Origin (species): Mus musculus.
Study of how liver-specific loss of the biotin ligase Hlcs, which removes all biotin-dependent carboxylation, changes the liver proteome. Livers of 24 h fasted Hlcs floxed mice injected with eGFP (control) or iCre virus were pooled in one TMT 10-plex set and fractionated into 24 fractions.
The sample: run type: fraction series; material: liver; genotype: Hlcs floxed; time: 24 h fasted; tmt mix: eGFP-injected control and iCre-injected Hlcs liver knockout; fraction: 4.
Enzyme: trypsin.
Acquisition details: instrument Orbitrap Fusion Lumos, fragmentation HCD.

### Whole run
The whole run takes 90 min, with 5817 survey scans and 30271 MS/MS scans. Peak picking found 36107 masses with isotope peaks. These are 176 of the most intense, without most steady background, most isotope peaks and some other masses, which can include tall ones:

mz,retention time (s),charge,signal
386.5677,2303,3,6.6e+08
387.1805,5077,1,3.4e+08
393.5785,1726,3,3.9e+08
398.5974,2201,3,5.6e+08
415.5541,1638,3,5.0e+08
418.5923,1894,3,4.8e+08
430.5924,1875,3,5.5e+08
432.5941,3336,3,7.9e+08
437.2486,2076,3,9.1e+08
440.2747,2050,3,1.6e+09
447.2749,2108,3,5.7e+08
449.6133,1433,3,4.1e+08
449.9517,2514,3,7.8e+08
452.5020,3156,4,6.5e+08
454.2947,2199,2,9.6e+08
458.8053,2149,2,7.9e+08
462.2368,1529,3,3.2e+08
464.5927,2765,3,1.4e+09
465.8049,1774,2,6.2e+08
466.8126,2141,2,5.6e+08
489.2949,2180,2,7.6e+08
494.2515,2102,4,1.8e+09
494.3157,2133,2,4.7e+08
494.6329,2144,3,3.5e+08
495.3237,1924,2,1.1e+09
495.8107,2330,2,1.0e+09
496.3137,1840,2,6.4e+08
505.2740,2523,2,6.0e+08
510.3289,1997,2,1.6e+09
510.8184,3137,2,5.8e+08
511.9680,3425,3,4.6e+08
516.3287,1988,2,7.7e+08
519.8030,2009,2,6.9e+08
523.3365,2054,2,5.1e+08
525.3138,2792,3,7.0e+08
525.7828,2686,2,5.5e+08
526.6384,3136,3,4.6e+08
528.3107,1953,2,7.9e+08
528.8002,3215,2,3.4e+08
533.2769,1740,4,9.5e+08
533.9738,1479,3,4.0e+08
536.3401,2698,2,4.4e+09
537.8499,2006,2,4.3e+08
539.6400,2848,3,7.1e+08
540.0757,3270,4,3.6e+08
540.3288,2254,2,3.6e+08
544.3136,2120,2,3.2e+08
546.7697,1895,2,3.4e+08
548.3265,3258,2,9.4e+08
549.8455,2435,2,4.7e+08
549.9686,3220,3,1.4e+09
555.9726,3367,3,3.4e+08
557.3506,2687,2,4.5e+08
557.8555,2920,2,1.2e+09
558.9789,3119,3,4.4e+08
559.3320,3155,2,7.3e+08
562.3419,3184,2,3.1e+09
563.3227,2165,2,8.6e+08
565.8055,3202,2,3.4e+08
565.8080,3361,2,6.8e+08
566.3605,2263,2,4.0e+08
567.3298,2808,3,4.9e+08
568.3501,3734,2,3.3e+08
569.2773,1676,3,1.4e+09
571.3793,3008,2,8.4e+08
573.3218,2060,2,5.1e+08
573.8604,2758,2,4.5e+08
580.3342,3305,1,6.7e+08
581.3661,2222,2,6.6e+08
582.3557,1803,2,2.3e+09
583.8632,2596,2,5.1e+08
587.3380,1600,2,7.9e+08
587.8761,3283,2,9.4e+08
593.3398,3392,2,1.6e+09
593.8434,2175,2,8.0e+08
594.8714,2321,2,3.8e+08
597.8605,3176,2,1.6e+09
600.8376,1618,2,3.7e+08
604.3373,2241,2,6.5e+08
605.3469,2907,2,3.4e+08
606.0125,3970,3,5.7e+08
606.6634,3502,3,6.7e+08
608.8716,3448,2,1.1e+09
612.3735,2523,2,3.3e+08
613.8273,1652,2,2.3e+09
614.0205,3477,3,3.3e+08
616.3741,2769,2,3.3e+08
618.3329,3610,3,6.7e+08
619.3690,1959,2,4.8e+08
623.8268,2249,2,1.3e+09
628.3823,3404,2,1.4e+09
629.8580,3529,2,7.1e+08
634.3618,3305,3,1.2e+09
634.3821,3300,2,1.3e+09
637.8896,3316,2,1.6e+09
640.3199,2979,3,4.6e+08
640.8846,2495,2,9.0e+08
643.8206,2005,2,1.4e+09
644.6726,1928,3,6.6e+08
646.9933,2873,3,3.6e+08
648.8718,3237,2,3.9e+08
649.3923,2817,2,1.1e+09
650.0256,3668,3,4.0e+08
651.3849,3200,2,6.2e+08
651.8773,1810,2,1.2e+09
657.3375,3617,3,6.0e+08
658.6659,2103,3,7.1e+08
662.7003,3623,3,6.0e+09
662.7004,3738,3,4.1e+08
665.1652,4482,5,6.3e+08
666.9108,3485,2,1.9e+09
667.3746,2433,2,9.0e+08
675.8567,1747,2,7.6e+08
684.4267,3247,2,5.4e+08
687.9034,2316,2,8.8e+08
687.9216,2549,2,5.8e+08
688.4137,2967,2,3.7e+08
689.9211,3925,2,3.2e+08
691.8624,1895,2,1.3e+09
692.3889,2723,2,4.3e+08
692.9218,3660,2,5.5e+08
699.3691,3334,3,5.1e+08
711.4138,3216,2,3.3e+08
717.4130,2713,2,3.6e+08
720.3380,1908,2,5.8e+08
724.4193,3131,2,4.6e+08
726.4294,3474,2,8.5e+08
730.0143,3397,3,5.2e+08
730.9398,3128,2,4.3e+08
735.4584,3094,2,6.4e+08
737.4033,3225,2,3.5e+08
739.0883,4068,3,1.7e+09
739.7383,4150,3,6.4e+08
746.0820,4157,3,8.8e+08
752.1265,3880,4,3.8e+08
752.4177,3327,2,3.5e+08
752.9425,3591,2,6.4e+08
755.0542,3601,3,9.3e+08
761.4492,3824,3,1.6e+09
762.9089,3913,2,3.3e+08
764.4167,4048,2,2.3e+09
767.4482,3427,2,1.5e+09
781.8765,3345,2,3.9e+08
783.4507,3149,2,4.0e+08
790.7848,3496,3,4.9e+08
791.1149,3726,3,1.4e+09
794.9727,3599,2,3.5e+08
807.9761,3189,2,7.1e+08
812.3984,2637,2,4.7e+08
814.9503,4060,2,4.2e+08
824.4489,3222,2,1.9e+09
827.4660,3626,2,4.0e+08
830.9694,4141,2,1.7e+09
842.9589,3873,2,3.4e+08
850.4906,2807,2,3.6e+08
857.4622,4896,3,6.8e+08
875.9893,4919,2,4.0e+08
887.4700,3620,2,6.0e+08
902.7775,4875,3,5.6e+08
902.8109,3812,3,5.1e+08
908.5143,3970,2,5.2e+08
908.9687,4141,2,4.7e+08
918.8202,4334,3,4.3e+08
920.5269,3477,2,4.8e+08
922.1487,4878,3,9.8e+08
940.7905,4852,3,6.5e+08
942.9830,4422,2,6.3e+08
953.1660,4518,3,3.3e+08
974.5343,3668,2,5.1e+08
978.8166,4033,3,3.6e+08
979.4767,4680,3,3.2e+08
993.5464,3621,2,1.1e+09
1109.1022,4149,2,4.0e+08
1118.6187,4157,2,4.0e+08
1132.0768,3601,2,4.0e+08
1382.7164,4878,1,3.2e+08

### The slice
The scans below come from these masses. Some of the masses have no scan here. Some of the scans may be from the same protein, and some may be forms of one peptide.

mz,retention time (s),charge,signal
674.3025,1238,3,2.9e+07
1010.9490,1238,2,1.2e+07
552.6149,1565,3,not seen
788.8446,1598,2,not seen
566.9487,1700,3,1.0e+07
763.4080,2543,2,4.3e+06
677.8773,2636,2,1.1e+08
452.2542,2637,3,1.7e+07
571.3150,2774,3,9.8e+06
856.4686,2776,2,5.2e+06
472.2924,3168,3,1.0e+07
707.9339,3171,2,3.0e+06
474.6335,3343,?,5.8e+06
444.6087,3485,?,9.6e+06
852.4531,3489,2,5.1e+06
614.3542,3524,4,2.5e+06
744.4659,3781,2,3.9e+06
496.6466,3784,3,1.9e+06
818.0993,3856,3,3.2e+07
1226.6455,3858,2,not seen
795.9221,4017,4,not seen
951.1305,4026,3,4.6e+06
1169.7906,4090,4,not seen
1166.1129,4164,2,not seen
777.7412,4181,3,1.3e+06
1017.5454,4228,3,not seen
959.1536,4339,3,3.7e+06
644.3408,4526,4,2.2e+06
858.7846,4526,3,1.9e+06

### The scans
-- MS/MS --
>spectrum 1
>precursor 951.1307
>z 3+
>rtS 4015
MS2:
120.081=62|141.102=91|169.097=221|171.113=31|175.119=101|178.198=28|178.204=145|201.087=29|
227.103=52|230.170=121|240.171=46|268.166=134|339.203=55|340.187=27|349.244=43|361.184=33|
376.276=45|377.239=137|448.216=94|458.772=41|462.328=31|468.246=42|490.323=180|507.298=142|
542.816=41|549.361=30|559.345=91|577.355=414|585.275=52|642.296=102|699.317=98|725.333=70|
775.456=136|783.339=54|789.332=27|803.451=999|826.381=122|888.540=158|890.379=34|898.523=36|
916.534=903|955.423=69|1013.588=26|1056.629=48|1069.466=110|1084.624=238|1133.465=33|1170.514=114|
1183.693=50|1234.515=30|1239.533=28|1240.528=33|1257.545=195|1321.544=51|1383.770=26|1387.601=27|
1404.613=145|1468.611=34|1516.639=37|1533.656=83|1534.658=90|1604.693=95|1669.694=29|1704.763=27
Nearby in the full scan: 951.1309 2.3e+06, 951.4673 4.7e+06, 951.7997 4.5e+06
Shortlist:
1) [TMT6plex]-FLSPELPAVAEFSTNETM[Oxidation]GHSADR (99%)
Source protein: Trifunctional enzyme subunit beta, mitochondrial (Hadhb, Q99JY0)
Ion assignments:
803.451 b5
916.534 b6
577.355 b3
1084.624 b8
169.097 internal PA
1257.545 y12-CH4SO
490.323 b2
888.540 a6
1404.613 y13-CH4SO
377.239 b1
775.456 a5
268.166 internal PAV
826.381 y8-CH4SO
230.170 tag ion
1170.514 y11-CH4SO
1069.466 y10-CH4SO
642.296 y6
175.119 y1
1604.693 y15-CH4SO
448.216 y4
141.102 internal PA-CO
559.345 b3-H2O
1534.658 y14-CH4SO isotope
1533.656 y14-CH4SO
725.333 y7-CH4SO
955.423 y9-CH4SO
120.081 immonium F
339.203 internal PAVA
585.275 y5
227.103 internal PE
1321.544 y12
1183.693 b9
1056.629 a8
349.244 a1
468.246 internal PAVAE
898.523 b6-H2O
890.379 y8
1468.611 y13
361.184 y3
1133.465 y10
171.113 internal AV
462.328 a2
549.361 a3
1234.515 y11
201.087 internal AE
340.187 internal PEL
789.332 y7
1013.588 b7
1383.770 b11

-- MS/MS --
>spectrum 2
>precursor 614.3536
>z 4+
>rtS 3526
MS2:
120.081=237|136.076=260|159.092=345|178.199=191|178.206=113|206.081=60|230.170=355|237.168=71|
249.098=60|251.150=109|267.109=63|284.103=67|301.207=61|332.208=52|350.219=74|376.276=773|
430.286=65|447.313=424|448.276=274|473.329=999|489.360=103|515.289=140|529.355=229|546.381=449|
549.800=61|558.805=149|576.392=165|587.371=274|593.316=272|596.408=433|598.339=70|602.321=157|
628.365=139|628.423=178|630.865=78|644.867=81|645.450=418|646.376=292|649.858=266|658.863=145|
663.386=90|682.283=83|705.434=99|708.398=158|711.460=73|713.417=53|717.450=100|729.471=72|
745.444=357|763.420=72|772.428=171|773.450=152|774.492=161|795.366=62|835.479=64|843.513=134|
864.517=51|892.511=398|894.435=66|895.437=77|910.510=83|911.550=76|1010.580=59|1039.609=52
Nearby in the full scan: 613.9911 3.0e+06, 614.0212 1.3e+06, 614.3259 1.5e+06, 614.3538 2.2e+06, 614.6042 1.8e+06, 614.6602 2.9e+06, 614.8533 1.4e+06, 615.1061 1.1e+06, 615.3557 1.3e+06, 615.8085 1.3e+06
Shortlist:
1) [TMT6plex]-AFPTVFHSSLVQHEVVAK[TMT6plex] (99%)
Source protein: N-fatty-acyl-amino acid synthase/hydrolase PM20D1 (Pm20d1, Q8C165)
Ion assignments:
376.276 y1
546.381 y3
447.313 y2
645.450 y4
892.511 b6
745.444 b5
230.170 tag ion
646.376 b4
448.276 b2
593.316 b9-H2O^2+
649.858 b10-H2O^2+
120.081 immonium F
529.355 y3-NH3
628.423 y4-NH3
772.428 b12^2+
774.492 y5
708.398 b11^2+
602.321 b9^2+
558.805 b8^2+
658.863 b10^2+
515.289 b7^2+
628.365 b4-H2O
717.450 a5
911.550 y6
763.420 b12-H2O^2+
430.286 y2-NH3
267.109 internal HE
301.207 b1
549.800 b8-H2O^2+
249.098 internal HE-H2O
713.417 y11^2+
1039.609 y7
864.517 a6

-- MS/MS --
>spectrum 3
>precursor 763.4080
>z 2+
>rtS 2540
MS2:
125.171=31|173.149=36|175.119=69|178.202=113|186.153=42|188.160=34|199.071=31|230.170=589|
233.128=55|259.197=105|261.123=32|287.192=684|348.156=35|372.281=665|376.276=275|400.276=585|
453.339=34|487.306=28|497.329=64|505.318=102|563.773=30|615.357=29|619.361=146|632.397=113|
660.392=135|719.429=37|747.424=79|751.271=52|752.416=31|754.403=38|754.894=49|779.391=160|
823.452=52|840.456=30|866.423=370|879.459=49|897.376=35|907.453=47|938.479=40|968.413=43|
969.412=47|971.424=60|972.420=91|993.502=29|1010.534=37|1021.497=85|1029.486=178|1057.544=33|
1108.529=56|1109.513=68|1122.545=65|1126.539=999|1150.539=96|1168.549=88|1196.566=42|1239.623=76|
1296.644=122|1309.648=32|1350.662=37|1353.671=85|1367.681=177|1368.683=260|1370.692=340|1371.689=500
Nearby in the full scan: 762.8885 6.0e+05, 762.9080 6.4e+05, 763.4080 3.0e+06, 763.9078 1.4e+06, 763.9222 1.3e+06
Shortlist:
1) [TMT6plex]-GLPYSC[Carbamidomethyl]NEK[TMT6plex] (99%)
Source protein: G-rich sequence factor 1 (Grsf1, Q8C5Q4)
Ion assignments:
1126.539 y7
287.192 b1
372.281 a2
230.170 tag ion
400.276 b2
866.423 y5
376.276 y1
1029.486 y6
779.391 y4
619.361 y3
660.392 b4
632.397 a4
259.197 a1
505.318 y2
1150.539 b8
1021.497 b7
747.424 b5
1239.623 y8
1109.513 y7-NH3
1122.545 a8
497.329 b3
1108.529 y7-H2O
233.128 internal PY-CO
751.271 internal PYSC[Carbamidomethyl]NE
754.894 prec-NH3^2+
879.459 a6
907.453 b6
754.403 prec-H2O^2+
719.429 a5
348.156 internal PYS
261.123 internal PY
563.773 y7^2+
993.502 a7
487.306 y2-H2O

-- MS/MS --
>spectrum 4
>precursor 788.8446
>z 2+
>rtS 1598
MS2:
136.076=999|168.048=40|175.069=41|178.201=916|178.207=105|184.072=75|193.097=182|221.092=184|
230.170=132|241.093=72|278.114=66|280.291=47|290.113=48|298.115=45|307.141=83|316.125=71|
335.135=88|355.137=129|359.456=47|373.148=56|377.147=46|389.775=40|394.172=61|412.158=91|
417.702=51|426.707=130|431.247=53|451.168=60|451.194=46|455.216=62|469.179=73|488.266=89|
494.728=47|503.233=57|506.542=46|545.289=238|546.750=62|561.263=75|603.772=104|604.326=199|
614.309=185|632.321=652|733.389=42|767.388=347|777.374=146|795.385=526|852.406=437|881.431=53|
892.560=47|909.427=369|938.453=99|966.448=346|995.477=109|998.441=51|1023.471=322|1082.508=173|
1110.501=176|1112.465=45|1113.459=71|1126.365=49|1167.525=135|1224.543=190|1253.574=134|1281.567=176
Shortlist:
1) [TMT6plex]-GGSGGSYGGGGSGGGYGG (99%)
Source protein: Keratin, type I cytoskeletal 9 (KRT9, P35527, Homo sapiens) (or a close relative), a common contaminant
Ion assignments:
136.076 immonium Y
632.321 b6
795.385 b7
852.406 b8
909.427 b9
767.388 a7
966.448 b10
1023.471 b11
545.289 b5
604.326 a6
1224.543 b14
614.309 b6-H2O
221.092 internal YG
193.097 internal YG-CO
1110.501 b12
1281.567 b15
1082.508 a12
777.374 b7-H2O
1167.525 b13
1253.574 a15
230.170 tag ion
995.477 a11
938.453 a10
488.266 b4
335.135 y4-H2O
278.114 y3-H2O
881.431 a9
431.247 b3

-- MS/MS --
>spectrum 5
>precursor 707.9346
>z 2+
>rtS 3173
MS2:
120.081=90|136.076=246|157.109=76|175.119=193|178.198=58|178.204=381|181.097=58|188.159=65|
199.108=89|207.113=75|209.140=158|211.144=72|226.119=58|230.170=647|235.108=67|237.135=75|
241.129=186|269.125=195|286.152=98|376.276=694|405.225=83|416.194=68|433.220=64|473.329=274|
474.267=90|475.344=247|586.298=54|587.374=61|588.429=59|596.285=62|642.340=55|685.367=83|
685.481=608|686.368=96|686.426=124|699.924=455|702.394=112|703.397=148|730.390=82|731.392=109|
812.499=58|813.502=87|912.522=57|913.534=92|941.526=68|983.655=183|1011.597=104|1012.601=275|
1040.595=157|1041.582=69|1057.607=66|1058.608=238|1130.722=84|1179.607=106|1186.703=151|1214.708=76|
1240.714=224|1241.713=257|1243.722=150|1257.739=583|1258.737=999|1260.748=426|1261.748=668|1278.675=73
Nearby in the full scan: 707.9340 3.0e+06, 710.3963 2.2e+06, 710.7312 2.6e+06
Shortlist:
1) REFPTVPLVK[TMT6plex] (99%)
Source protein: UTP--glucose-1-phosphate uridylyltransferase (Ugp2, Q91ZJ5)
Ion assignments:
376.276 y1
230.170 tag ion
685.481 y4
475.344 y2
269.125 b2-NH3
702.394 a6
286.152 b2
120.081 immonium F
405.225 a3
730.390 b6
416.194 b3-NH3
433.220 b3
588.429 y3

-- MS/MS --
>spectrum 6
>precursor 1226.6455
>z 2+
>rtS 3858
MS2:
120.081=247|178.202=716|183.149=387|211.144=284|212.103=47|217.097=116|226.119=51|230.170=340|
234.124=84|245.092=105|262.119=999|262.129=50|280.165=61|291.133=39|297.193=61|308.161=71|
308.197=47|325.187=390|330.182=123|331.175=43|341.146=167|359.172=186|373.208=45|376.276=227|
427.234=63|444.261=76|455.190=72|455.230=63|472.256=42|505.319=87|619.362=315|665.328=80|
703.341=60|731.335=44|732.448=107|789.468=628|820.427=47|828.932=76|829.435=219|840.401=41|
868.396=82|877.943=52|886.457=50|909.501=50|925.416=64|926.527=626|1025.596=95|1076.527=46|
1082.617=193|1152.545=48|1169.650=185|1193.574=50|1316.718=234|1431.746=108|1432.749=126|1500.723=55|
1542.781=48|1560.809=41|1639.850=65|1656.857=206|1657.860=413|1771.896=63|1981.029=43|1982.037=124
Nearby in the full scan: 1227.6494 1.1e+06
Shortlist:
1) FNPLPLNPQDFSGVHGINEK[TMT6plex] (99%)
Source protein: N-fatty-acyl-amino acid synthase/hydrolase PM20D1 (Pm20d1, Q8C165)
Ion assignments:
262.119 b2
789.468 y5
926.527 y6
325.187 internal NPL
183.149 internal PL-CO
230.170 tag ion
619.362 y3
211.144 internal PL
120.081 immonium F
1316.718 y10
376.276 y1
1656.857 y13
1082.617 y8
359.172 b3
1169.650 y9
341.146 internal PQD
1432.749 y11 isotope
1431.746 y11
732.448 y4
245.092 b2-NH3
1025.596 y7
505.319 y2
234.124 a2
665.328 internal PLNPQD
828.932 y13^2+
444.261 a4
455.190 internal NPQD
455.230 b4-NH3
226.119 internal PQ
909.501 y6-NH3
1542.781 y12-NH3
308.197 internal PLP
212.103 internal NP
1981.029 y16
331.175 a3
472.256 b4

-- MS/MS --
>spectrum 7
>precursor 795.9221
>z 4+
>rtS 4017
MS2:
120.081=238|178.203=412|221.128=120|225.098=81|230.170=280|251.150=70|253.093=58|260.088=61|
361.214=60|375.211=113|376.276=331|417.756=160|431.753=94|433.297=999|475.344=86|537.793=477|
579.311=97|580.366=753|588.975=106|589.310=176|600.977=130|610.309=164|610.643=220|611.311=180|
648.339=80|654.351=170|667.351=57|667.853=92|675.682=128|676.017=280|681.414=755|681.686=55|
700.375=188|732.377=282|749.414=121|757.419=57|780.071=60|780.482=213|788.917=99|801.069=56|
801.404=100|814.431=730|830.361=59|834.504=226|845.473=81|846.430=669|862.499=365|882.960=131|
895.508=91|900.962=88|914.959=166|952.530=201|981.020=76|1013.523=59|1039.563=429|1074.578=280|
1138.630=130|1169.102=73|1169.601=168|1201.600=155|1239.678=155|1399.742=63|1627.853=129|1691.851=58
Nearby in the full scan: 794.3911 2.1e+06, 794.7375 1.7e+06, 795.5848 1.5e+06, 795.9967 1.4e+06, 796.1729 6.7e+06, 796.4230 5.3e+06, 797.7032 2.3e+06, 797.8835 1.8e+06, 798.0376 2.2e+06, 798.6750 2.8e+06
Shortlist:
1) [TMT6plex]-RFESIPDM[Oxidation]LELDHLTVSGDVTFGK[TMT6plex] (99%)
Source protein: UTP--glucose-1-phosphate uridylyltransferase (Ugp2, Q91ZJ5)
Ion assignments:
433.297 y2
681.414 y4
580.366 y3
846.430 b12^2+
537.793 b7^2+
1039.563 y8
862.499 b5
376.276 y1
732.377 b10^2+
230.170 tag ion
1074.578 b7
120.081 immonium F
834.504 a5
610.643 b13^3+ isotope
780.482 y5
952.530 y7
611.311 b8^2+
914.959 b13^2+
610.309 b13^3+
1239.678 y10
1138.630 y9
1627.853 b12-CH4SO
749.414 b4
375.211 b4^2+
801.404 b19^3+ isotope
788.917 b11^2+
431.753 b5^2+
667.853 b9^2+
895.508 y6
845.473 b5-NH3
225.098 internal DH-CO
251.150 internal HL
1399.742 b10-CH4SO
260.088 internal SGD
1691.851 b12
253.093 internal DH
801.069 b19^3+
681.686 b15^3+

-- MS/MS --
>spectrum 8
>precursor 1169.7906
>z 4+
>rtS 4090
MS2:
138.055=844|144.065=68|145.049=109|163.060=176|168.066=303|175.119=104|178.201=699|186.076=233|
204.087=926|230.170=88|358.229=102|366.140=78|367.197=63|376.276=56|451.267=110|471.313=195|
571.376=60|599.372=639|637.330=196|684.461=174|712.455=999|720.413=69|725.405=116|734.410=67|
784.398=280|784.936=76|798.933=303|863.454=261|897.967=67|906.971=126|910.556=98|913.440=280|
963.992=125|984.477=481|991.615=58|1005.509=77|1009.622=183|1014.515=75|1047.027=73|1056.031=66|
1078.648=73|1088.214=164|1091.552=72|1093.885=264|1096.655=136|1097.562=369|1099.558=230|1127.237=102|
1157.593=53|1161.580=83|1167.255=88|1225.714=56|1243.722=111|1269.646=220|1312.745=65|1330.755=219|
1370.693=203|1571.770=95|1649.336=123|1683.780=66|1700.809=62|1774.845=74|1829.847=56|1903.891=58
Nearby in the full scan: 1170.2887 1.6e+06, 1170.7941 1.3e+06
Shortlist:
1) [TMT6plex]-GAIQIPTVSFSHEESN[Glycan:HexNAc2Hex6]TTALAEFGEYIR via the M+1 peak (90%)
Source protein: N-fatty-acyl-amino acid synthase/hydrolase PM20D1 (Pm20d1, Q8C165)
Ion assignments:
712.455 b5
204.087 HexNAc oxonium
138.055 HexNAc fragment oxonium
599.372 b4
984.477 y8
1097.562 y9
168.066 HexNAc-2H2O oxonium
798.933 b13^2+
913.440 y7
784.398 y6
863.454 b14^2+
186.076 HexNAc-H2O oxonium
1099.558 Y0^3+
1269.646 y11
1330.755 b11
1370.693 y12
637.330 y5
471.313 b3
1009.622 b8
684.461 a5
1096.655 b9
906.971 b15^2+
963.992 b16^2+
725.405 b12-H2O^2+
1243.722 b10
451.267 y3
175.119 y1
358.229 b2
910.556 b7
1571.770 y14
230.170 tag ion
1167.255 Y1^3+
366.140 HexHexNAc oxonium
1005.509 b17-H2O^2+
1014.515 b17^2+
1078.648 b9-H2O
1091.552 b19-H2O^2+
144.065 HexNAc fragment oxonium
897.967 b15-H2O^2+
734.410 b12^2+
1056.031 b18-H2O^2+
1683.780 y15-NH3
1312.745 b11-H2O
1700.809 y15
571.376 a4
991.615 b8-H2O
1225.714 b10-H2O
1829.847 y16

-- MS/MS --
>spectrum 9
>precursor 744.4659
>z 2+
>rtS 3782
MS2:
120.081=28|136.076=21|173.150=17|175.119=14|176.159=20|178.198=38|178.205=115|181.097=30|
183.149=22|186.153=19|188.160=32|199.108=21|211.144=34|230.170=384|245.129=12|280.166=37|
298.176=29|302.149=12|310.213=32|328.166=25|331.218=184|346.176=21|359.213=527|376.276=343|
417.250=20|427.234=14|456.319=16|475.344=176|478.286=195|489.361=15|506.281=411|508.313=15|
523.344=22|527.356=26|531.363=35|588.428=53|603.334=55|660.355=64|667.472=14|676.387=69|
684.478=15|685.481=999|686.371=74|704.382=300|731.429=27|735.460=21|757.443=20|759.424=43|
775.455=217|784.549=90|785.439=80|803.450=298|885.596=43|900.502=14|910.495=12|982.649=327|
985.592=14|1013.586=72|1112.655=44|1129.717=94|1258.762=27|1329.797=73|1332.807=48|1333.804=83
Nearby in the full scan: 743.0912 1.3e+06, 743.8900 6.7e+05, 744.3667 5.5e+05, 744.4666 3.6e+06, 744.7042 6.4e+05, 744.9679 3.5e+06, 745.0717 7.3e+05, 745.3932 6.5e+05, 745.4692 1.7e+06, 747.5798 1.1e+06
Against scan 5, this peptide measures about 73.06 Da heavier. Recurring here: scan 5's y1, y2, y3 and y4. Shifted by that mass: that scan's b2 to 359.213 (b1 here), b3 to 506.281 (b2 here), b6 to 803.450 (b5 here).
Shortlist:
1) [TMT6plex]-EFPTVPLVK[TMT6plex] (99%)
Source protein: UTP--glucose-1-phosphate uridylyltransferase (Ugp2, Q91ZJ5)
Ion assignments:
685.481 y4
359.213 b1
506.281 b2
230.170 tag ion
376.276 y1
982.649 y7
704.382 b4
803.450 b5
775.455 a5
478.286 a2
331.218 a1
475.344 y2
1129.717 y8
784.549 y5
785.439 b5-H2O
686.371 b4-H2O
1013.586 b7
676.387 a4
603.334 b3
588.428 y3
1112.655 b8
885.596 y6
280.166 internal PTV-H2O
211.144 internal PL
310.213 internal VPL
181.097 internal PT-H2O
298.176 internal PTV
120.081 immonium F
328.166 internal FPT-H2O
183.149 internal PL-CO
199.108 internal PT
346.176 internal FPT
735.460 prec-H2O^2+
508.313 internal PTVPL
900.502 b6
985.592 a7
667.472 y4-H2O
245.129 internal FP

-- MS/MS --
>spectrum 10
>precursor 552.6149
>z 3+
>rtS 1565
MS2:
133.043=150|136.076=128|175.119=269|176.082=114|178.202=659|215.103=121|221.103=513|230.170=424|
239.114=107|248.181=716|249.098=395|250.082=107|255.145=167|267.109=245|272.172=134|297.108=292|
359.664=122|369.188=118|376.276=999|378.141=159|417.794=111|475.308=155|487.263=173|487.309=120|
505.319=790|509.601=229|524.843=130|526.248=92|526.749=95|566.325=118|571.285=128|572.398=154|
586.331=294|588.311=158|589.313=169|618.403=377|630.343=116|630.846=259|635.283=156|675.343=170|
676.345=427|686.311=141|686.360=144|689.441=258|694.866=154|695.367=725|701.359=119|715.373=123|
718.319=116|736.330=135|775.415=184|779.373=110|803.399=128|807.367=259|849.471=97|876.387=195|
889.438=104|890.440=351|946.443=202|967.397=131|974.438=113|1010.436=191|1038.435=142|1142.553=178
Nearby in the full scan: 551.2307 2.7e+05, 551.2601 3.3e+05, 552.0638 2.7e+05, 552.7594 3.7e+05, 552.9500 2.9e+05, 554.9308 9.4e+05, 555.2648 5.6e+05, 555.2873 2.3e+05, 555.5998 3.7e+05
Shortlist:
1) RTTM[Oxidation]ETAC[Carbamidomethyl]ALEK[TMT6plex] (99%)
Source protein: F-box only protein 22 (Fbxo22, Q78JE5)
Ion assignments:
376.276 y1
505.319 y2
230.170 tag ion
618.403 y3
807.367 b7
689.441 y4
1010.436 a9
635.283 b5
133.043 immonium C(cam)
1038.435 b9
736.330 b6
967.397 b8
571.285 b5-CH4SO
359.664 b6-H2O^2+
487.309 y2-H2O
718.319 b6-H2O
974.438 b9-CH4SO
779.373 a7
849.471 y5

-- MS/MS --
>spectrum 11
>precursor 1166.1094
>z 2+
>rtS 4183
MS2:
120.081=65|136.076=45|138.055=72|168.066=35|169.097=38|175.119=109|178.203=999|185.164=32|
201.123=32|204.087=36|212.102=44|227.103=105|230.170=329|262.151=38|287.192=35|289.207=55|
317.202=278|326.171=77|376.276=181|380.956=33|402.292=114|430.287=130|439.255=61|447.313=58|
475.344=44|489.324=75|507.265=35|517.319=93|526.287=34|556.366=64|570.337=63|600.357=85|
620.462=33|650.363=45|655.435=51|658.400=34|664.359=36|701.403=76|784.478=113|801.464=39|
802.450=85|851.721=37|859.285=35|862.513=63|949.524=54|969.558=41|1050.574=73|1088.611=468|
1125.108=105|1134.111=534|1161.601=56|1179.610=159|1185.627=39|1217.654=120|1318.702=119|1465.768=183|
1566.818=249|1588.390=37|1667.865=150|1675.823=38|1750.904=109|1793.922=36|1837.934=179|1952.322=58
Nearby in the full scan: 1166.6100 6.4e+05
Shortlist:
1) [TMT6plex]-SISM[Oxidation]TTFTEPEVLFLQSR (99%)
Source protein: Arf-GAP domain and FG repeat-containing protein 2 (Agfg2, Q80WC7)
Ion assignments:
1134.111 prec-CH4SO^2+
1088.611 y9
230.170 tag ion
317.202 b1
1566.818 y13
1465.768 y12
1837.934 y16-CH4SO
1179.610 b9-CH4SO
1667.865 y14
430.287 b2
1217.654 y10
1318.702 y11
402.292 a2
175.119 y1
1750.904 y15-CH4SO
517.319 b3
600.357 b4-CH4SO
802.450 b6-CH4SO
326.171 internal PEV
701.403 b5-CH4SO
489.324 a3
1050.574 b8-CH4SO
120.081 immonium F
862.513 y7
439.255 internal PEVL
289.207 a1
949.524 b7-CH4SO
650.363 y5
262.151 y2
664.359 b4

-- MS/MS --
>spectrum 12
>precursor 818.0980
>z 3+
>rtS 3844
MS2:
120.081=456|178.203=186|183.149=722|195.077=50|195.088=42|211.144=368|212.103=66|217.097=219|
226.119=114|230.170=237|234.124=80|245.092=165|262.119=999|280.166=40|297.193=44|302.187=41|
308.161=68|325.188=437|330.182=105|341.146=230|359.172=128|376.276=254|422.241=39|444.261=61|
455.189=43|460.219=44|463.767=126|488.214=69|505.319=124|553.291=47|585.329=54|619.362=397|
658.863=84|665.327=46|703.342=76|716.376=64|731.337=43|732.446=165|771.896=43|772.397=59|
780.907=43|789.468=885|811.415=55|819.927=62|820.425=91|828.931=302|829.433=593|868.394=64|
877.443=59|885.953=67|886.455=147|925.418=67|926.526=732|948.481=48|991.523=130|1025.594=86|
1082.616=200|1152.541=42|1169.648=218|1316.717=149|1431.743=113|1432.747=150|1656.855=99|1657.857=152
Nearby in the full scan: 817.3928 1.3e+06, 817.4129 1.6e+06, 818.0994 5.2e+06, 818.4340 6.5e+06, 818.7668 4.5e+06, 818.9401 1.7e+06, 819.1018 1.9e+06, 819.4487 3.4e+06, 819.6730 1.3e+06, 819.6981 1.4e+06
The same neutral mass as scan 6, in a different charge state and at about the same time. Shared peaks include scan 6's y6, y7, y8, y9, y10, y11, y13 and y13^2+.
Shortlist:
1) FNPLPLNPQDFSGVHGINEK[TMT6plex] (99%)
Source protein: N-fatty-acyl-amino acid synthase/hydrolase PM20D1 (Pm20d1, Q8C165)
Ion assignments:
262.119 b2
789.468 y5
926.526 y6
183.149 internal PL-CO
829.433 y13^2+ isotope
120.081 immonium F
325.188 internal NPL
619.362 y3
211.144 internal PL
828.931 y13^2+
376.276 y1
230.170 tag ion
341.146 internal PQD
1169.648 y9
1082.616 y8
245.092 b2-NH3
732.446 y4
1657.857 y13 isotope
1432.747 y11 isotope
1316.717 y10
359.172 b3
463.767 y6^2+
505.319 y2
226.119 internal PQ
1431.743 y11
1656.855 y13
820.425 y13-NH3^2+
1025.594 y7
658.863 y10^2+
234.124 a2
488.214 internal PQDF
885.953 y14^2+
212.103 internal NP
716.376 y11^2+
819.927 y13-H2O^2+
877.443 y14-NH3^2+
772.397 y12-NH3^2+ isotope
585.329 y9^2+
665.327 internal PLNPQD
455.189 internal NPQD
771.896 y12-NH3^2+
195.088 internal HG
422.241 internal NPLP

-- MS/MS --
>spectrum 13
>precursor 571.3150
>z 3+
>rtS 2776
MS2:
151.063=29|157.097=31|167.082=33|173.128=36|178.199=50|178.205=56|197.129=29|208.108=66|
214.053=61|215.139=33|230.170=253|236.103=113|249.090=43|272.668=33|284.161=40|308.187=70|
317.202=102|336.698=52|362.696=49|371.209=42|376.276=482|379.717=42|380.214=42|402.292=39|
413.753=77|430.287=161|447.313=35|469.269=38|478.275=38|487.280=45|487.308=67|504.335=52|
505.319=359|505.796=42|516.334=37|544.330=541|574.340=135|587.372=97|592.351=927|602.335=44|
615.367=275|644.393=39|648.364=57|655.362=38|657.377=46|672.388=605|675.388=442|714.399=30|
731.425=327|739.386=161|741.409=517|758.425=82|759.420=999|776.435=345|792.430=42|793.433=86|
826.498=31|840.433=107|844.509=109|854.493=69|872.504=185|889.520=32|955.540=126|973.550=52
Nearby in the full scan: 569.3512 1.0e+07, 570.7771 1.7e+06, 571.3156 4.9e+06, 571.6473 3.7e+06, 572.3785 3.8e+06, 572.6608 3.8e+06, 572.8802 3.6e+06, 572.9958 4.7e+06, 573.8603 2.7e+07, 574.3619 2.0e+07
Shortlist:
1) [TMT6plex]-SLNAGSLTM[Oxidation]SEK[TMT6plex] (99%)
Source protein: UTP--glucose-1-phosphate uridylyltransferase (Ugp2, Q91ZJ5)
Ion assignments:
759.420 b6
592.351 y3
672.388 b5
544.330 b3
741.409 b6-H2O
376.276 y1
675.388 y4-CH4SO
505.319 y2
776.435 y5-CH4SO
731.425 a6
615.367 b4
230.170 tag ion
872.504 b7
430.287 b2
739.386 y4
574.340 y3-H2O
955.540 b8-H2O
844.509 a7
840.433 y5
317.202 b1
587.372 a4
854.493 b7-H2O
487.308 y2-H2O
973.550 b8
249.090 internal TM[Oxidation]
644.393 a5
402.292 a2
655.362 b5-NH3
516.334 a3
215.139 internal LT
889.520 y6-CH4SO
197.129 internal LT-H2O

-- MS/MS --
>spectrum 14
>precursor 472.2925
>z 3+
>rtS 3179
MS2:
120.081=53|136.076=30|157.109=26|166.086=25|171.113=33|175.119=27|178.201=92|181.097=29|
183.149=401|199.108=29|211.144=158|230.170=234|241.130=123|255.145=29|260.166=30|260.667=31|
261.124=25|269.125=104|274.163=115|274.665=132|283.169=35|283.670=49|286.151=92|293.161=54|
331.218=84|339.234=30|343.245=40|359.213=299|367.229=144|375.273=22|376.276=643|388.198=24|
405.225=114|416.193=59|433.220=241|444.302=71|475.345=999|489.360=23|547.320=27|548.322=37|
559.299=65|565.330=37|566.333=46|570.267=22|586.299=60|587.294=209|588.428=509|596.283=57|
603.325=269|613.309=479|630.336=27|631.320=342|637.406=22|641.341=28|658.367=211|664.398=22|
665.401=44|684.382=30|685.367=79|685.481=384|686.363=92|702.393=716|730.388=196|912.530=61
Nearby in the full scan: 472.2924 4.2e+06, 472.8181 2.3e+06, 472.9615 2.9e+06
Same neutral mass as scan 5, in a different charge state and at about the same time. Recurring here: that scan's b2, b3, b6, y1, y2, y3 and y4.
Shortlist:
1) REFPTVPLVK[TMT6plex] (99%)
Source protein: UTP--glucose-1-phosphate uridylyltransferase (Ugp2, Q91ZJ5)
Ion assignments:
475.345 y2
702.393 a6
376.276 y1
588.428 y3
613.309 b5-H2O
183.149 internal PL-CO
685.481 y4
631.320 b5
603.325 a5
433.220 b3
230.170 tag ion
730.388 b6
211.144 internal PL
405.225 a3
269.125 b2-NH3
286.151 b2
416.193 b3-NH3
120.081 immonium F
343.245 y4^2+
171.113 internal PT-CO
181.097 internal PT-H2O
199.108 internal PT

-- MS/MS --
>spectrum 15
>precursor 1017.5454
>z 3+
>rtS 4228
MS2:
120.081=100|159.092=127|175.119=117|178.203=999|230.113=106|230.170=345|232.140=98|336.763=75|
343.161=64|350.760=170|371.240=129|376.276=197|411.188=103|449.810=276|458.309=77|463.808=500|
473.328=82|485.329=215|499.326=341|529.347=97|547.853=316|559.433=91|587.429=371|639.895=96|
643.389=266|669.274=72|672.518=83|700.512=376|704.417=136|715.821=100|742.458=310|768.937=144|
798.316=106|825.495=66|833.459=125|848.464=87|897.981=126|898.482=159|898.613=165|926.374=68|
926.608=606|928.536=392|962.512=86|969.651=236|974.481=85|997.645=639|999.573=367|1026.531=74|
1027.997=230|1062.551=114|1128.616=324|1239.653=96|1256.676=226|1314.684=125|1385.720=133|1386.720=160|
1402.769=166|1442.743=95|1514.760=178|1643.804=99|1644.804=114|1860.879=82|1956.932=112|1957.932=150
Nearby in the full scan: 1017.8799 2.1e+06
Shortlist:
1) [TMT6plex]-K[TMT6plex]LPEAPPSEEEEQEAWVNALLGR (99%)
Source protein: Testis-expressed protein 2 (Tex2, Q6ZPJ0)
Ion assignments:
997.645 b5
926.608 b4
463.808 b4^2+
928.536 y8
700.512 b2
587.429 b1
999.573 y9
230.170 tag ion
499.326 b5^2+
1128.616 y10
547.853 b6^2+
742.458 y7
643.389 y6
969.651 a5
1256.676 y11
1514.760 y13
350.760 b2^2+
898.613 a4
1386.720 y12 isotope
898.482 b12^2+ isotope
1957.932 y17 isotope
768.937 b10^2+
704.417 b9^2+
1385.720 y12
159.092 immonium W
897.981 b12^2+
833.459 b11^2+
175.119 y1
1644.804 y14 isotope
1956.932 y17
411.188 internal PPSE
1643.804 y14
232.140 y2
529.347 y5
639.895 b8^2+
1239.653 y11-NH3
559.433 a1
672.518 a2
458.309 y4
1026.531 b14^2+
669.274 internal PPSEEE

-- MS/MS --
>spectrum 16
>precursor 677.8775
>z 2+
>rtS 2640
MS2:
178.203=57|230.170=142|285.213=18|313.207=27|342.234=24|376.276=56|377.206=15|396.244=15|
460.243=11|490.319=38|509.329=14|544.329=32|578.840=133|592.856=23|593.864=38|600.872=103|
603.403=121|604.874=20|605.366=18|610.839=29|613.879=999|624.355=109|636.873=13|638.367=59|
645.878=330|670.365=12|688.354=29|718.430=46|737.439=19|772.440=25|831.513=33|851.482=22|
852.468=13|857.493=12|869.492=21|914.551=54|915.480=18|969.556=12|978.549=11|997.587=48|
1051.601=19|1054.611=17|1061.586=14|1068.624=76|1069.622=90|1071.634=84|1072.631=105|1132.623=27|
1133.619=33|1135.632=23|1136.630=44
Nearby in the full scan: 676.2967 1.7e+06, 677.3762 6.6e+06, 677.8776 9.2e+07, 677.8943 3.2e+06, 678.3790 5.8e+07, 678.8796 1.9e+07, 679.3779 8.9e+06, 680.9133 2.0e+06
Shortlist:
1) [TMT6plex]-M[Oxidation]M[Oxidation]LDLNK[TMT6plex] (90%)
Source protein: Trifunctional enzyme subunit beta, mitochondrial (Hadhb, Q99JY0)
Ion assignments:
645.878 prec-CH4SO^2+
230.170 tag ion
603.403 y3
376.276 y1
914.551 y6-CH4SO
718.430 y4
490.319 y2
831.513 y5
688.354 b4-CH4SO
915.480 b6-CH4SO
377.206 b1
460.243 b2-CH4SO
978.549 y6

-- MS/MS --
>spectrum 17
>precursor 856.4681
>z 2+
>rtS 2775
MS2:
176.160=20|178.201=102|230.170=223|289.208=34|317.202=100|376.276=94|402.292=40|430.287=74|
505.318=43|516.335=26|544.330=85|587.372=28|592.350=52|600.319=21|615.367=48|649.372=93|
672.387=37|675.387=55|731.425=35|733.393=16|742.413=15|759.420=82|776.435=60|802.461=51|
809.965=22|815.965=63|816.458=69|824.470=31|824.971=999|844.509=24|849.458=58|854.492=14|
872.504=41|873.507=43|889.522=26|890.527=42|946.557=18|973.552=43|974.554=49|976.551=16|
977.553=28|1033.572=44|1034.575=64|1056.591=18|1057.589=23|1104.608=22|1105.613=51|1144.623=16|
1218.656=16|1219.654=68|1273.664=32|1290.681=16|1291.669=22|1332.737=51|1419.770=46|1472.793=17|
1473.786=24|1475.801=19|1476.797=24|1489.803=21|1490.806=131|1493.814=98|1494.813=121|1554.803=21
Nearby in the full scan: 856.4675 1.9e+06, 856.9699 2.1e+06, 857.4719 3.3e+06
Same neutral mass as scan 13, at another charge and at about the same time. Recurring here: that scan's b4, b5, b6, b7, b8, y1, y2 and y3.
Shortlist:
1) [TMT6plex]-SLNAGSLTM[Oxidation]SEK[TMT6plex] (99%)
Source protein: UTP--glucose-1-phosphate uridylyltransferase (Ugp2, Q91ZJ5)
Ion assignments:
230.170 tag ion
317.202 b1
376.276 y1
544.330 b3
759.420 b6
430.287 b2
776.435 y5-CH4SO
675.387 y4-CH4SO
592.350 y3
974.554 b8 isotope
615.367 b4
1033.572 y8-CH4SO
873.507 b7 isotope
505.318 y2
973.552 b8
872.504 b7
402.292 a2
672.387 b5
731.425 a6
289.208 a1
824.470 prec-CH4SO^2+
587.372 a4
516.335 a3
889.522 y6-CH4SO
844.509 a7
1057.589 b9-CH4SO isotope
1104.608 y9-CH4SO
1056.591 b9-CH4SO
976.551 y7-CH4SO
1218.656 y10-CH4SO
854.492 b7-H2O

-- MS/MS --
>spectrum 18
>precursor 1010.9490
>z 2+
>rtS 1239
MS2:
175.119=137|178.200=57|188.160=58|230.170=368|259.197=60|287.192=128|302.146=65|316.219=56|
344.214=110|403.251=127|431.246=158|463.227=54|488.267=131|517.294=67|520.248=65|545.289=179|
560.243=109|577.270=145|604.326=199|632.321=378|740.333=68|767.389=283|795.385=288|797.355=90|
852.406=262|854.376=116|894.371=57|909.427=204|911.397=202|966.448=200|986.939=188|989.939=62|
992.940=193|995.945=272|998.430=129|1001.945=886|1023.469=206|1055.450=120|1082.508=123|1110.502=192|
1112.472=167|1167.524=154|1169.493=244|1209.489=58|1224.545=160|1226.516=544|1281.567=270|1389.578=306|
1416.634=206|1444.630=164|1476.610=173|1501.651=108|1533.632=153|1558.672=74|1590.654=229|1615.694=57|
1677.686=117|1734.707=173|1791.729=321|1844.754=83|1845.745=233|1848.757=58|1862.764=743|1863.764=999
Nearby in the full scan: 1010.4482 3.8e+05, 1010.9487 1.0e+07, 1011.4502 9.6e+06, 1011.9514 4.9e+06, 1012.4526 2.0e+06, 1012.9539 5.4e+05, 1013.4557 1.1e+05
Relative to scan 4, the neutral mass is about 444.21 Da heavier. Recurring here: that scan's b8, b9, b10, b11, b12, b13, b14 and b15.
Shortlist:
1) [TMT6plex]-GGSGGSYGGGGSGGGYGGGSGSR (99%)
Source protein: Keratin, type I cytoskeletal 9 (KRT9, P35527, Homo sapiens) (or a close relative), a common contaminant
Ion assignments:
1001.945 prec-H2O^2+
1226.516 y16
632.321 b6
230.170 tag ion
1389.578 y17
795.385 b7
767.389 a7
1281.567 b15
852.406 b8
1169.493 y15
1590.654 y20
1416.634 a16
1023.469 b11
909.427 b9
911.397 y11
966.448 b10
604.326 a6
1110.502 b12
545.289 b5
1476.610 y18
1734.707 y22
1112.472 y14
1444.630 b16
1224.545 b14
431.246 b3
1167.524 b13
1533.632 y19
577.270 y7
175.119 y1
488.267 b4
998.430 y12
287.192 b1
403.251 a3
1082.508 a12
1055.450 y13
1677.686 y21
854.376 y10
344.214 b2
560.243 y7-NH3
1501.651 b17
797.355 y9
1558.672 b18
740.333 y8
517.294 a5
302.146 y3-NH3
520.248 y6
259.197 a1
1209.489 y16-NH3
1615.694 b19
894.371 y11-NH3
316.219 a2
463.227 y5

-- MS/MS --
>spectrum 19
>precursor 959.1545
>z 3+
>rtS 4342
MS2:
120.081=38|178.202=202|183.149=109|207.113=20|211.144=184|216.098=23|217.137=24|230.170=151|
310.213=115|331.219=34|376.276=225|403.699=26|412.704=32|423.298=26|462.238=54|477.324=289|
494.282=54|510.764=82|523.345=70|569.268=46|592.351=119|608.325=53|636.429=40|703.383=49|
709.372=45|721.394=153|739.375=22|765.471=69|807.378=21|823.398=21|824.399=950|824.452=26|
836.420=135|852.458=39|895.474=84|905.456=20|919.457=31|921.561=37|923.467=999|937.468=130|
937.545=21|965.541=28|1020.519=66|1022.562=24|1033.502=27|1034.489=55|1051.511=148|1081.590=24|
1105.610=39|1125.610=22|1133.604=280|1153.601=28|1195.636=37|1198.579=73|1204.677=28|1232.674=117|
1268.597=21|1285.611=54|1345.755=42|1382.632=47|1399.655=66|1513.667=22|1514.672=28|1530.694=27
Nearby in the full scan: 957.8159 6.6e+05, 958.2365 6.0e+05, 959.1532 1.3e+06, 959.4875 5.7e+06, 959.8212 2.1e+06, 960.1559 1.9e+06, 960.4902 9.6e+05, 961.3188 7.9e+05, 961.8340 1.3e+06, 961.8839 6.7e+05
Shortlist:
1) [TMT6plex]-TYNTDVPLVLMNSFNTDEDTK[TMT6plex] (99%)
Source protein: UTP--glucose-1-phosphate uridylyltransferase (Ugp2, Q91ZJ5)
Ion assignments:
923.467 b6
824.399 b5
477.324 y2
1133.604 b8
376.276 y1
211.144 internal PL
721.394 y4
230.170 tag ion
1051.511 y7
836.420 y5
937.468 y6
592.351 y3
1232.674 b9
310.213 internal VPL
183.149 internal PL-CO
895.474 a6
1198.579 y8
1020.519 b7
1399.655 y10
1034.489 y7-NH3
494.282 b2
1285.611 y9
608.325 b3
703.383 y4-H2O
1382.632 y10-NH3
709.372 b4
1345.755 b10
1105.610 a8
120.081 immonium F
331.219 b1
919.457 y6-H2O
1204.677 a9
1514.672 y11-NH3 isotope
1530.694 y11
1033.502 y7-H2O
423.298 internal PLVL
216.098 internal NT
1513.667 y11-NH3
807.378 b5-NH3
905.456 b6-H2O

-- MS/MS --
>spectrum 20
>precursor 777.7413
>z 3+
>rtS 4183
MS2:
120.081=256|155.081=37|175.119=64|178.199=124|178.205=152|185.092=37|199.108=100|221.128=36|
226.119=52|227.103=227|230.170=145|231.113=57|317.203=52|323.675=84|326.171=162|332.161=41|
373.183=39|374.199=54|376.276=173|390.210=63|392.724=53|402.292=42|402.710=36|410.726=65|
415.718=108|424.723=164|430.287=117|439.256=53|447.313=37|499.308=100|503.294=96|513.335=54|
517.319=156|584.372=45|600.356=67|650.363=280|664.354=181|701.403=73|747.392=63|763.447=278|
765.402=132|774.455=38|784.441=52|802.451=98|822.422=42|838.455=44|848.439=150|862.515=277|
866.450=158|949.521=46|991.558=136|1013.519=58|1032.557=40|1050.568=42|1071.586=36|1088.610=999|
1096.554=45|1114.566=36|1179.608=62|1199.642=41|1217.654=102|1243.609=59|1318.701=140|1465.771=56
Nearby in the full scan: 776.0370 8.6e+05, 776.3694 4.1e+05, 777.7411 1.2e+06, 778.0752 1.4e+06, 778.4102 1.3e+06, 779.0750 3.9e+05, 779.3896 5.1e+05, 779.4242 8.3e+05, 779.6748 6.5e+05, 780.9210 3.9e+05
Same neutral mass as scan 11, in a different charge state and at about the same time. Shared peaks include that scan's b4, y1, y5, y7, y9, y10, y11 and y12.
Shortlist:
1) [TMT6plex]-SISM[Oxidation]TTFTEPEVLFLQSR (99%)
Source protein: Arf-GAP domain and FG repeat-containing protein 2 (Agfg2, Q80WC7)
Ion assignments:
1088.610 y9
650.363 y5
763.447 y6
862.515 y7
120.081 immonium F
227.103 internal EP
664.354 b4
326.171 internal PEV
866.450 b6
517.319 b3
848.439 b6-H2O
230.170 tag ion
1318.701 y11
991.558 y8
765.402 b5
430.287 b2
1217.654 y10
499.308 b3-H2O
199.108 internal EP-CO
802.451 b6-CH4SO
503.294 y4
701.403 b5-CH4SO
600.356 b4-CH4SO
175.119 y1
390.210 y3
747.392 b5-H2O
1179.608 b9-CH4SO
1243.609 b9
1013.519 b7
1465.771 y12
439.256 internal PEVL
317.203 b1
949.521 b7-CH4SO
1096.554 b8-H2O
838.455 a6
1050.568 b8-CH4SO
402.292 a2
1199.642 y10-H2O
373.183 y3-NH3
1071.586 y9-NH3
1114.566 b8

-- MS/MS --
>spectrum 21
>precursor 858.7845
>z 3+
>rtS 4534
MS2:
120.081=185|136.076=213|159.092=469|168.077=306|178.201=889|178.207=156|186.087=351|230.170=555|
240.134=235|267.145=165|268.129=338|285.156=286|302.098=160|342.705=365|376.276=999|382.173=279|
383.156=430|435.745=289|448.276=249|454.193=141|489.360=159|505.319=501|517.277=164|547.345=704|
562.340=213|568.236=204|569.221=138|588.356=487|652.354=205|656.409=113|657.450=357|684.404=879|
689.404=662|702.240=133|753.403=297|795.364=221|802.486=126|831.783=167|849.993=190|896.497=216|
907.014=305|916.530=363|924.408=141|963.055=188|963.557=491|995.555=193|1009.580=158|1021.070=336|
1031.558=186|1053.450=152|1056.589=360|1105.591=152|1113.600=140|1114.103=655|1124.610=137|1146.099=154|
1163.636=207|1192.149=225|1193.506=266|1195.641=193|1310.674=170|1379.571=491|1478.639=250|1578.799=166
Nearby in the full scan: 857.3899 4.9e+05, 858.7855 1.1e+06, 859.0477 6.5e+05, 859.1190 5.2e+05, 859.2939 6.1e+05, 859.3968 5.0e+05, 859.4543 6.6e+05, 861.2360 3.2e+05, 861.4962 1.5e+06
Shortlist:
1) QGVDADINGLRQVLDNLTM[Oxidation]EK[TMT6plex] (90%)
Source protein: Keratin, type I cytoskeletal 9 (KRT9, P35527, Homo sapiens) (or a close relative), a common contaminant
Ion assignments:
376.276 y1
689.404 y4-CH4SO
230.170 tag ion
505.319 y2
588.356 y3-CH4SO
383.156 b4-NH3
916.530 y6-CH4SO
186.087 b2
268.129 b3-NH3
168.077 b2-H2O
753.403 y4
285.156 b3
382.173 b4-H2O
795.364 b8-H2O
652.354 y3
568.236 b6-H2O
1031.558 y7-CH4SO
267.145 b3-H2O
302.098 internal DAD
454.193 b5-NH3
569.221 b6-NH3
802.486 y5-CH4SO

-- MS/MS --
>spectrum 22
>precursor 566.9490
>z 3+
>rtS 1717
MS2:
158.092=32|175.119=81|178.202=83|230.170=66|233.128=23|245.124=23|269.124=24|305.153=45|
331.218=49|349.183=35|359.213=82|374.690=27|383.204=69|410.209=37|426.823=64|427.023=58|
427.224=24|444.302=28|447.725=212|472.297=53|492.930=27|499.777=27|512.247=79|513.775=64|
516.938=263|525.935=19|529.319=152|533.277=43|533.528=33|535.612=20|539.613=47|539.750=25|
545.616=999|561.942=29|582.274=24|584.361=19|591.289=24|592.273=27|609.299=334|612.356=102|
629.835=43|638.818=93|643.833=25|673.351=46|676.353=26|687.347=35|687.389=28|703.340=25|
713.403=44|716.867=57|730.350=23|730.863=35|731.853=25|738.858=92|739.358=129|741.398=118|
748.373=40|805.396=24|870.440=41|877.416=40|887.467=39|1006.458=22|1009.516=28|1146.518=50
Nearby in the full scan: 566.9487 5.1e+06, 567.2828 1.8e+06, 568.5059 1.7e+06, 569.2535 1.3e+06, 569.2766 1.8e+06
Shortlist:
1) [TMT6plex]-ELGM[Oxidation]EERPYSSR (99%)
Source protein: ADP-ribosylhydrolase ARH3 (Adprs, Q8CG72)
Ion assignments:
545.616 prec-CH4SO^3+
609.299 y5
447.725 y7^2+
529.319 b3
741.398 b5-CH4SO
612.356 b4-CH4SO
359.213 b1
175.119 y1
512.247 y4
383.204 y6^2+
230.170 tag ion
472.297 b2
331.218 a1
305.153 y5^2+
870.440 b6-CH4SO
877.416 y7-NH3
748.373 y6-NH3
349.183 y3
158.092 y1-NH3
444.302 a2
374.690 y6-NH3^2+
592.273 y5-NH3
676.353 b4
591.289 y5-H2O
805.396 b5
245.124 y2-NH3
1006.458 y8-NH3

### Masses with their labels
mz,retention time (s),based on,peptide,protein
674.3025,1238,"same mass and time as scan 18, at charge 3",[TMT6plex]-GGSGGSYGGGGSGGGYGGGSGSR,"KRT9 of Homo sapiens (or a close relative), a contaminant"
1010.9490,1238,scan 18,[TMT6plex]-GGSGGSYGGGGSGGGYGGGSGSR,"KRT9 of Homo sapiens (or a close relative), a contaminant"
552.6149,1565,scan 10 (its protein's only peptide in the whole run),RTTM[Oxidation]ETAC[Carbamidomethyl]ALEK[TMT6plex],Fbxo22 (rests on one peptide)
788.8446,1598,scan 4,[TMT6plex]-GGSGGSYGGGGSGGGYGG,"KRT9 of Homo sapiens (or a close relative), a contaminant"
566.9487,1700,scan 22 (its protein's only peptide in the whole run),[TMT6plex]-ELGM[Oxidation]EERPYSSR,Adprs (rests on one peptide)
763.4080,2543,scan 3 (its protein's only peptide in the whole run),[TMT6plex]-GLPYSC[Carbamidomethyl]NEK[TMT6plex],Grsf1 (rests on one peptide)
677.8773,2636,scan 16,[TMT6plex]-M[Oxidation]M[Oxidation]LDLNK[TMT6plex],Hadhb
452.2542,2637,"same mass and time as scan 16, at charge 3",[TMT6plex]-M[Oxidation]M[Oxidation]LDLNK[TMT6plex],Hadhb
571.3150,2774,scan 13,[TMT6plex]-SLNAGSLTM[Oxidation]SEK[TMT6plex],Ugp2
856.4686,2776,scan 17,[TMT6plex]-SLNAGSLTM[Oxidation]SEK[TMT6plex],Ugp2
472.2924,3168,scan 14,REFPTVPLVK[TMT6plex],Ugp2
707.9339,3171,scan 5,REFPTVPLVK[TMT6plex],Ugp2
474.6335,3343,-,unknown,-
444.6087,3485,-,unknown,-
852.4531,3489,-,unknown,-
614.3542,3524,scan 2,[TMT6plex]-AFPTVFHSSLVQHEVVAK[TMT6plex],Pm20d1
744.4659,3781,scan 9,[TMT6plex]-EFPTVPLVK[TMT6plex],Ugp2
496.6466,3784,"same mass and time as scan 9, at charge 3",[TMT6plex]-EFPTVPLVK[TMT6plex],Ugp2
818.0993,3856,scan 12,FNPLPLNPQDFSGVHGINEK[TMT6plex],Pm20d1
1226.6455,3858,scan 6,FNPLPLNPQDFSGVHGINEK[TMT6plex],Pm20d1
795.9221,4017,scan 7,[TMT6plex]-RFESIPDM[Oxidation]LELDHLTVSGDVTFGK[TMT6plex],Ugp2
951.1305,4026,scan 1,[TMT6plex]-FLSPELPAVAEFSTNETM[Oxidation]GHSADR,Hadhb
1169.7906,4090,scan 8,[TMT6plex]-GAIQIPTVSFSHEESN[Glycan:HexNAc2Hex6]TTALAEFGEYIR via the M+1 peak,Pm20d1
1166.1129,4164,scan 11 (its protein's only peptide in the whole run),[TMT6plex]-SISM[Oxidation]TTFTEPEVLFLQSR,Agfg2 (rests on one peptide)
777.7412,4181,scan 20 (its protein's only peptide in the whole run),[TMT6plex]-SISM[Oxidation]TTFTEPEVLFLQSR,Agfg2 (rests on one peptide)
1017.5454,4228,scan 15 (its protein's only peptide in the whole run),[TMT6plex]-K[TMT6plex]LPEAPPSEEEEQEAWVNALLGR,Tex2 (rests on one peptide)
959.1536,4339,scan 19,[TMT6plex]-TYNTDVPLVLMNSFNTDEDTK[TMT6plex],Ugp2
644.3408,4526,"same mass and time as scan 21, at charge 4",QGVDADINGLRQVLDNLTM[Oxidation]EK[TMT6plex],"KRT9 of Homo sapiens (or a close relative), a contaminant"
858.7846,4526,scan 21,QGVDADINGLRQVLDNLTM[Oxidation]EK[TMT6plex],"KRT9 of Homo sapiens (or a close relative), a contaminant"

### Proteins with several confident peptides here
- Scans 1 and 16: 2 peptides of Trifunctional enzyme subunit beta, mitochondrial (Hadhb, Q99JY0). These scans cover residues 183-189 and 207-230 of its 475 residues.
- Scans 2, 6, 8 and 12: 3 peptides of N-fatty-acyl-amino acid synthase/hydrolase PM20D1 (Pm20d1, Q8C165). These scans cover residues 57-84, 86-103 and 451-470 of its 503 residues.
- Scans 4, 18 and 21: 3 peptides of Keratin, type I cytoskeletal 9 (KRT9, P35527, Homo sapiens), a common contaminant. These scans cover residues 251-271 and 491-513 of its 623 residues.
- Scans 5, 7, 9, 13, 14, 17 and 19: 5 peptides of UTP--glucose-1-phosphate uridylyltransferase (Ugp2, Q91ZJ5). These scans cover residues 152-172, 410-431 and 445-468 of its 508 residues.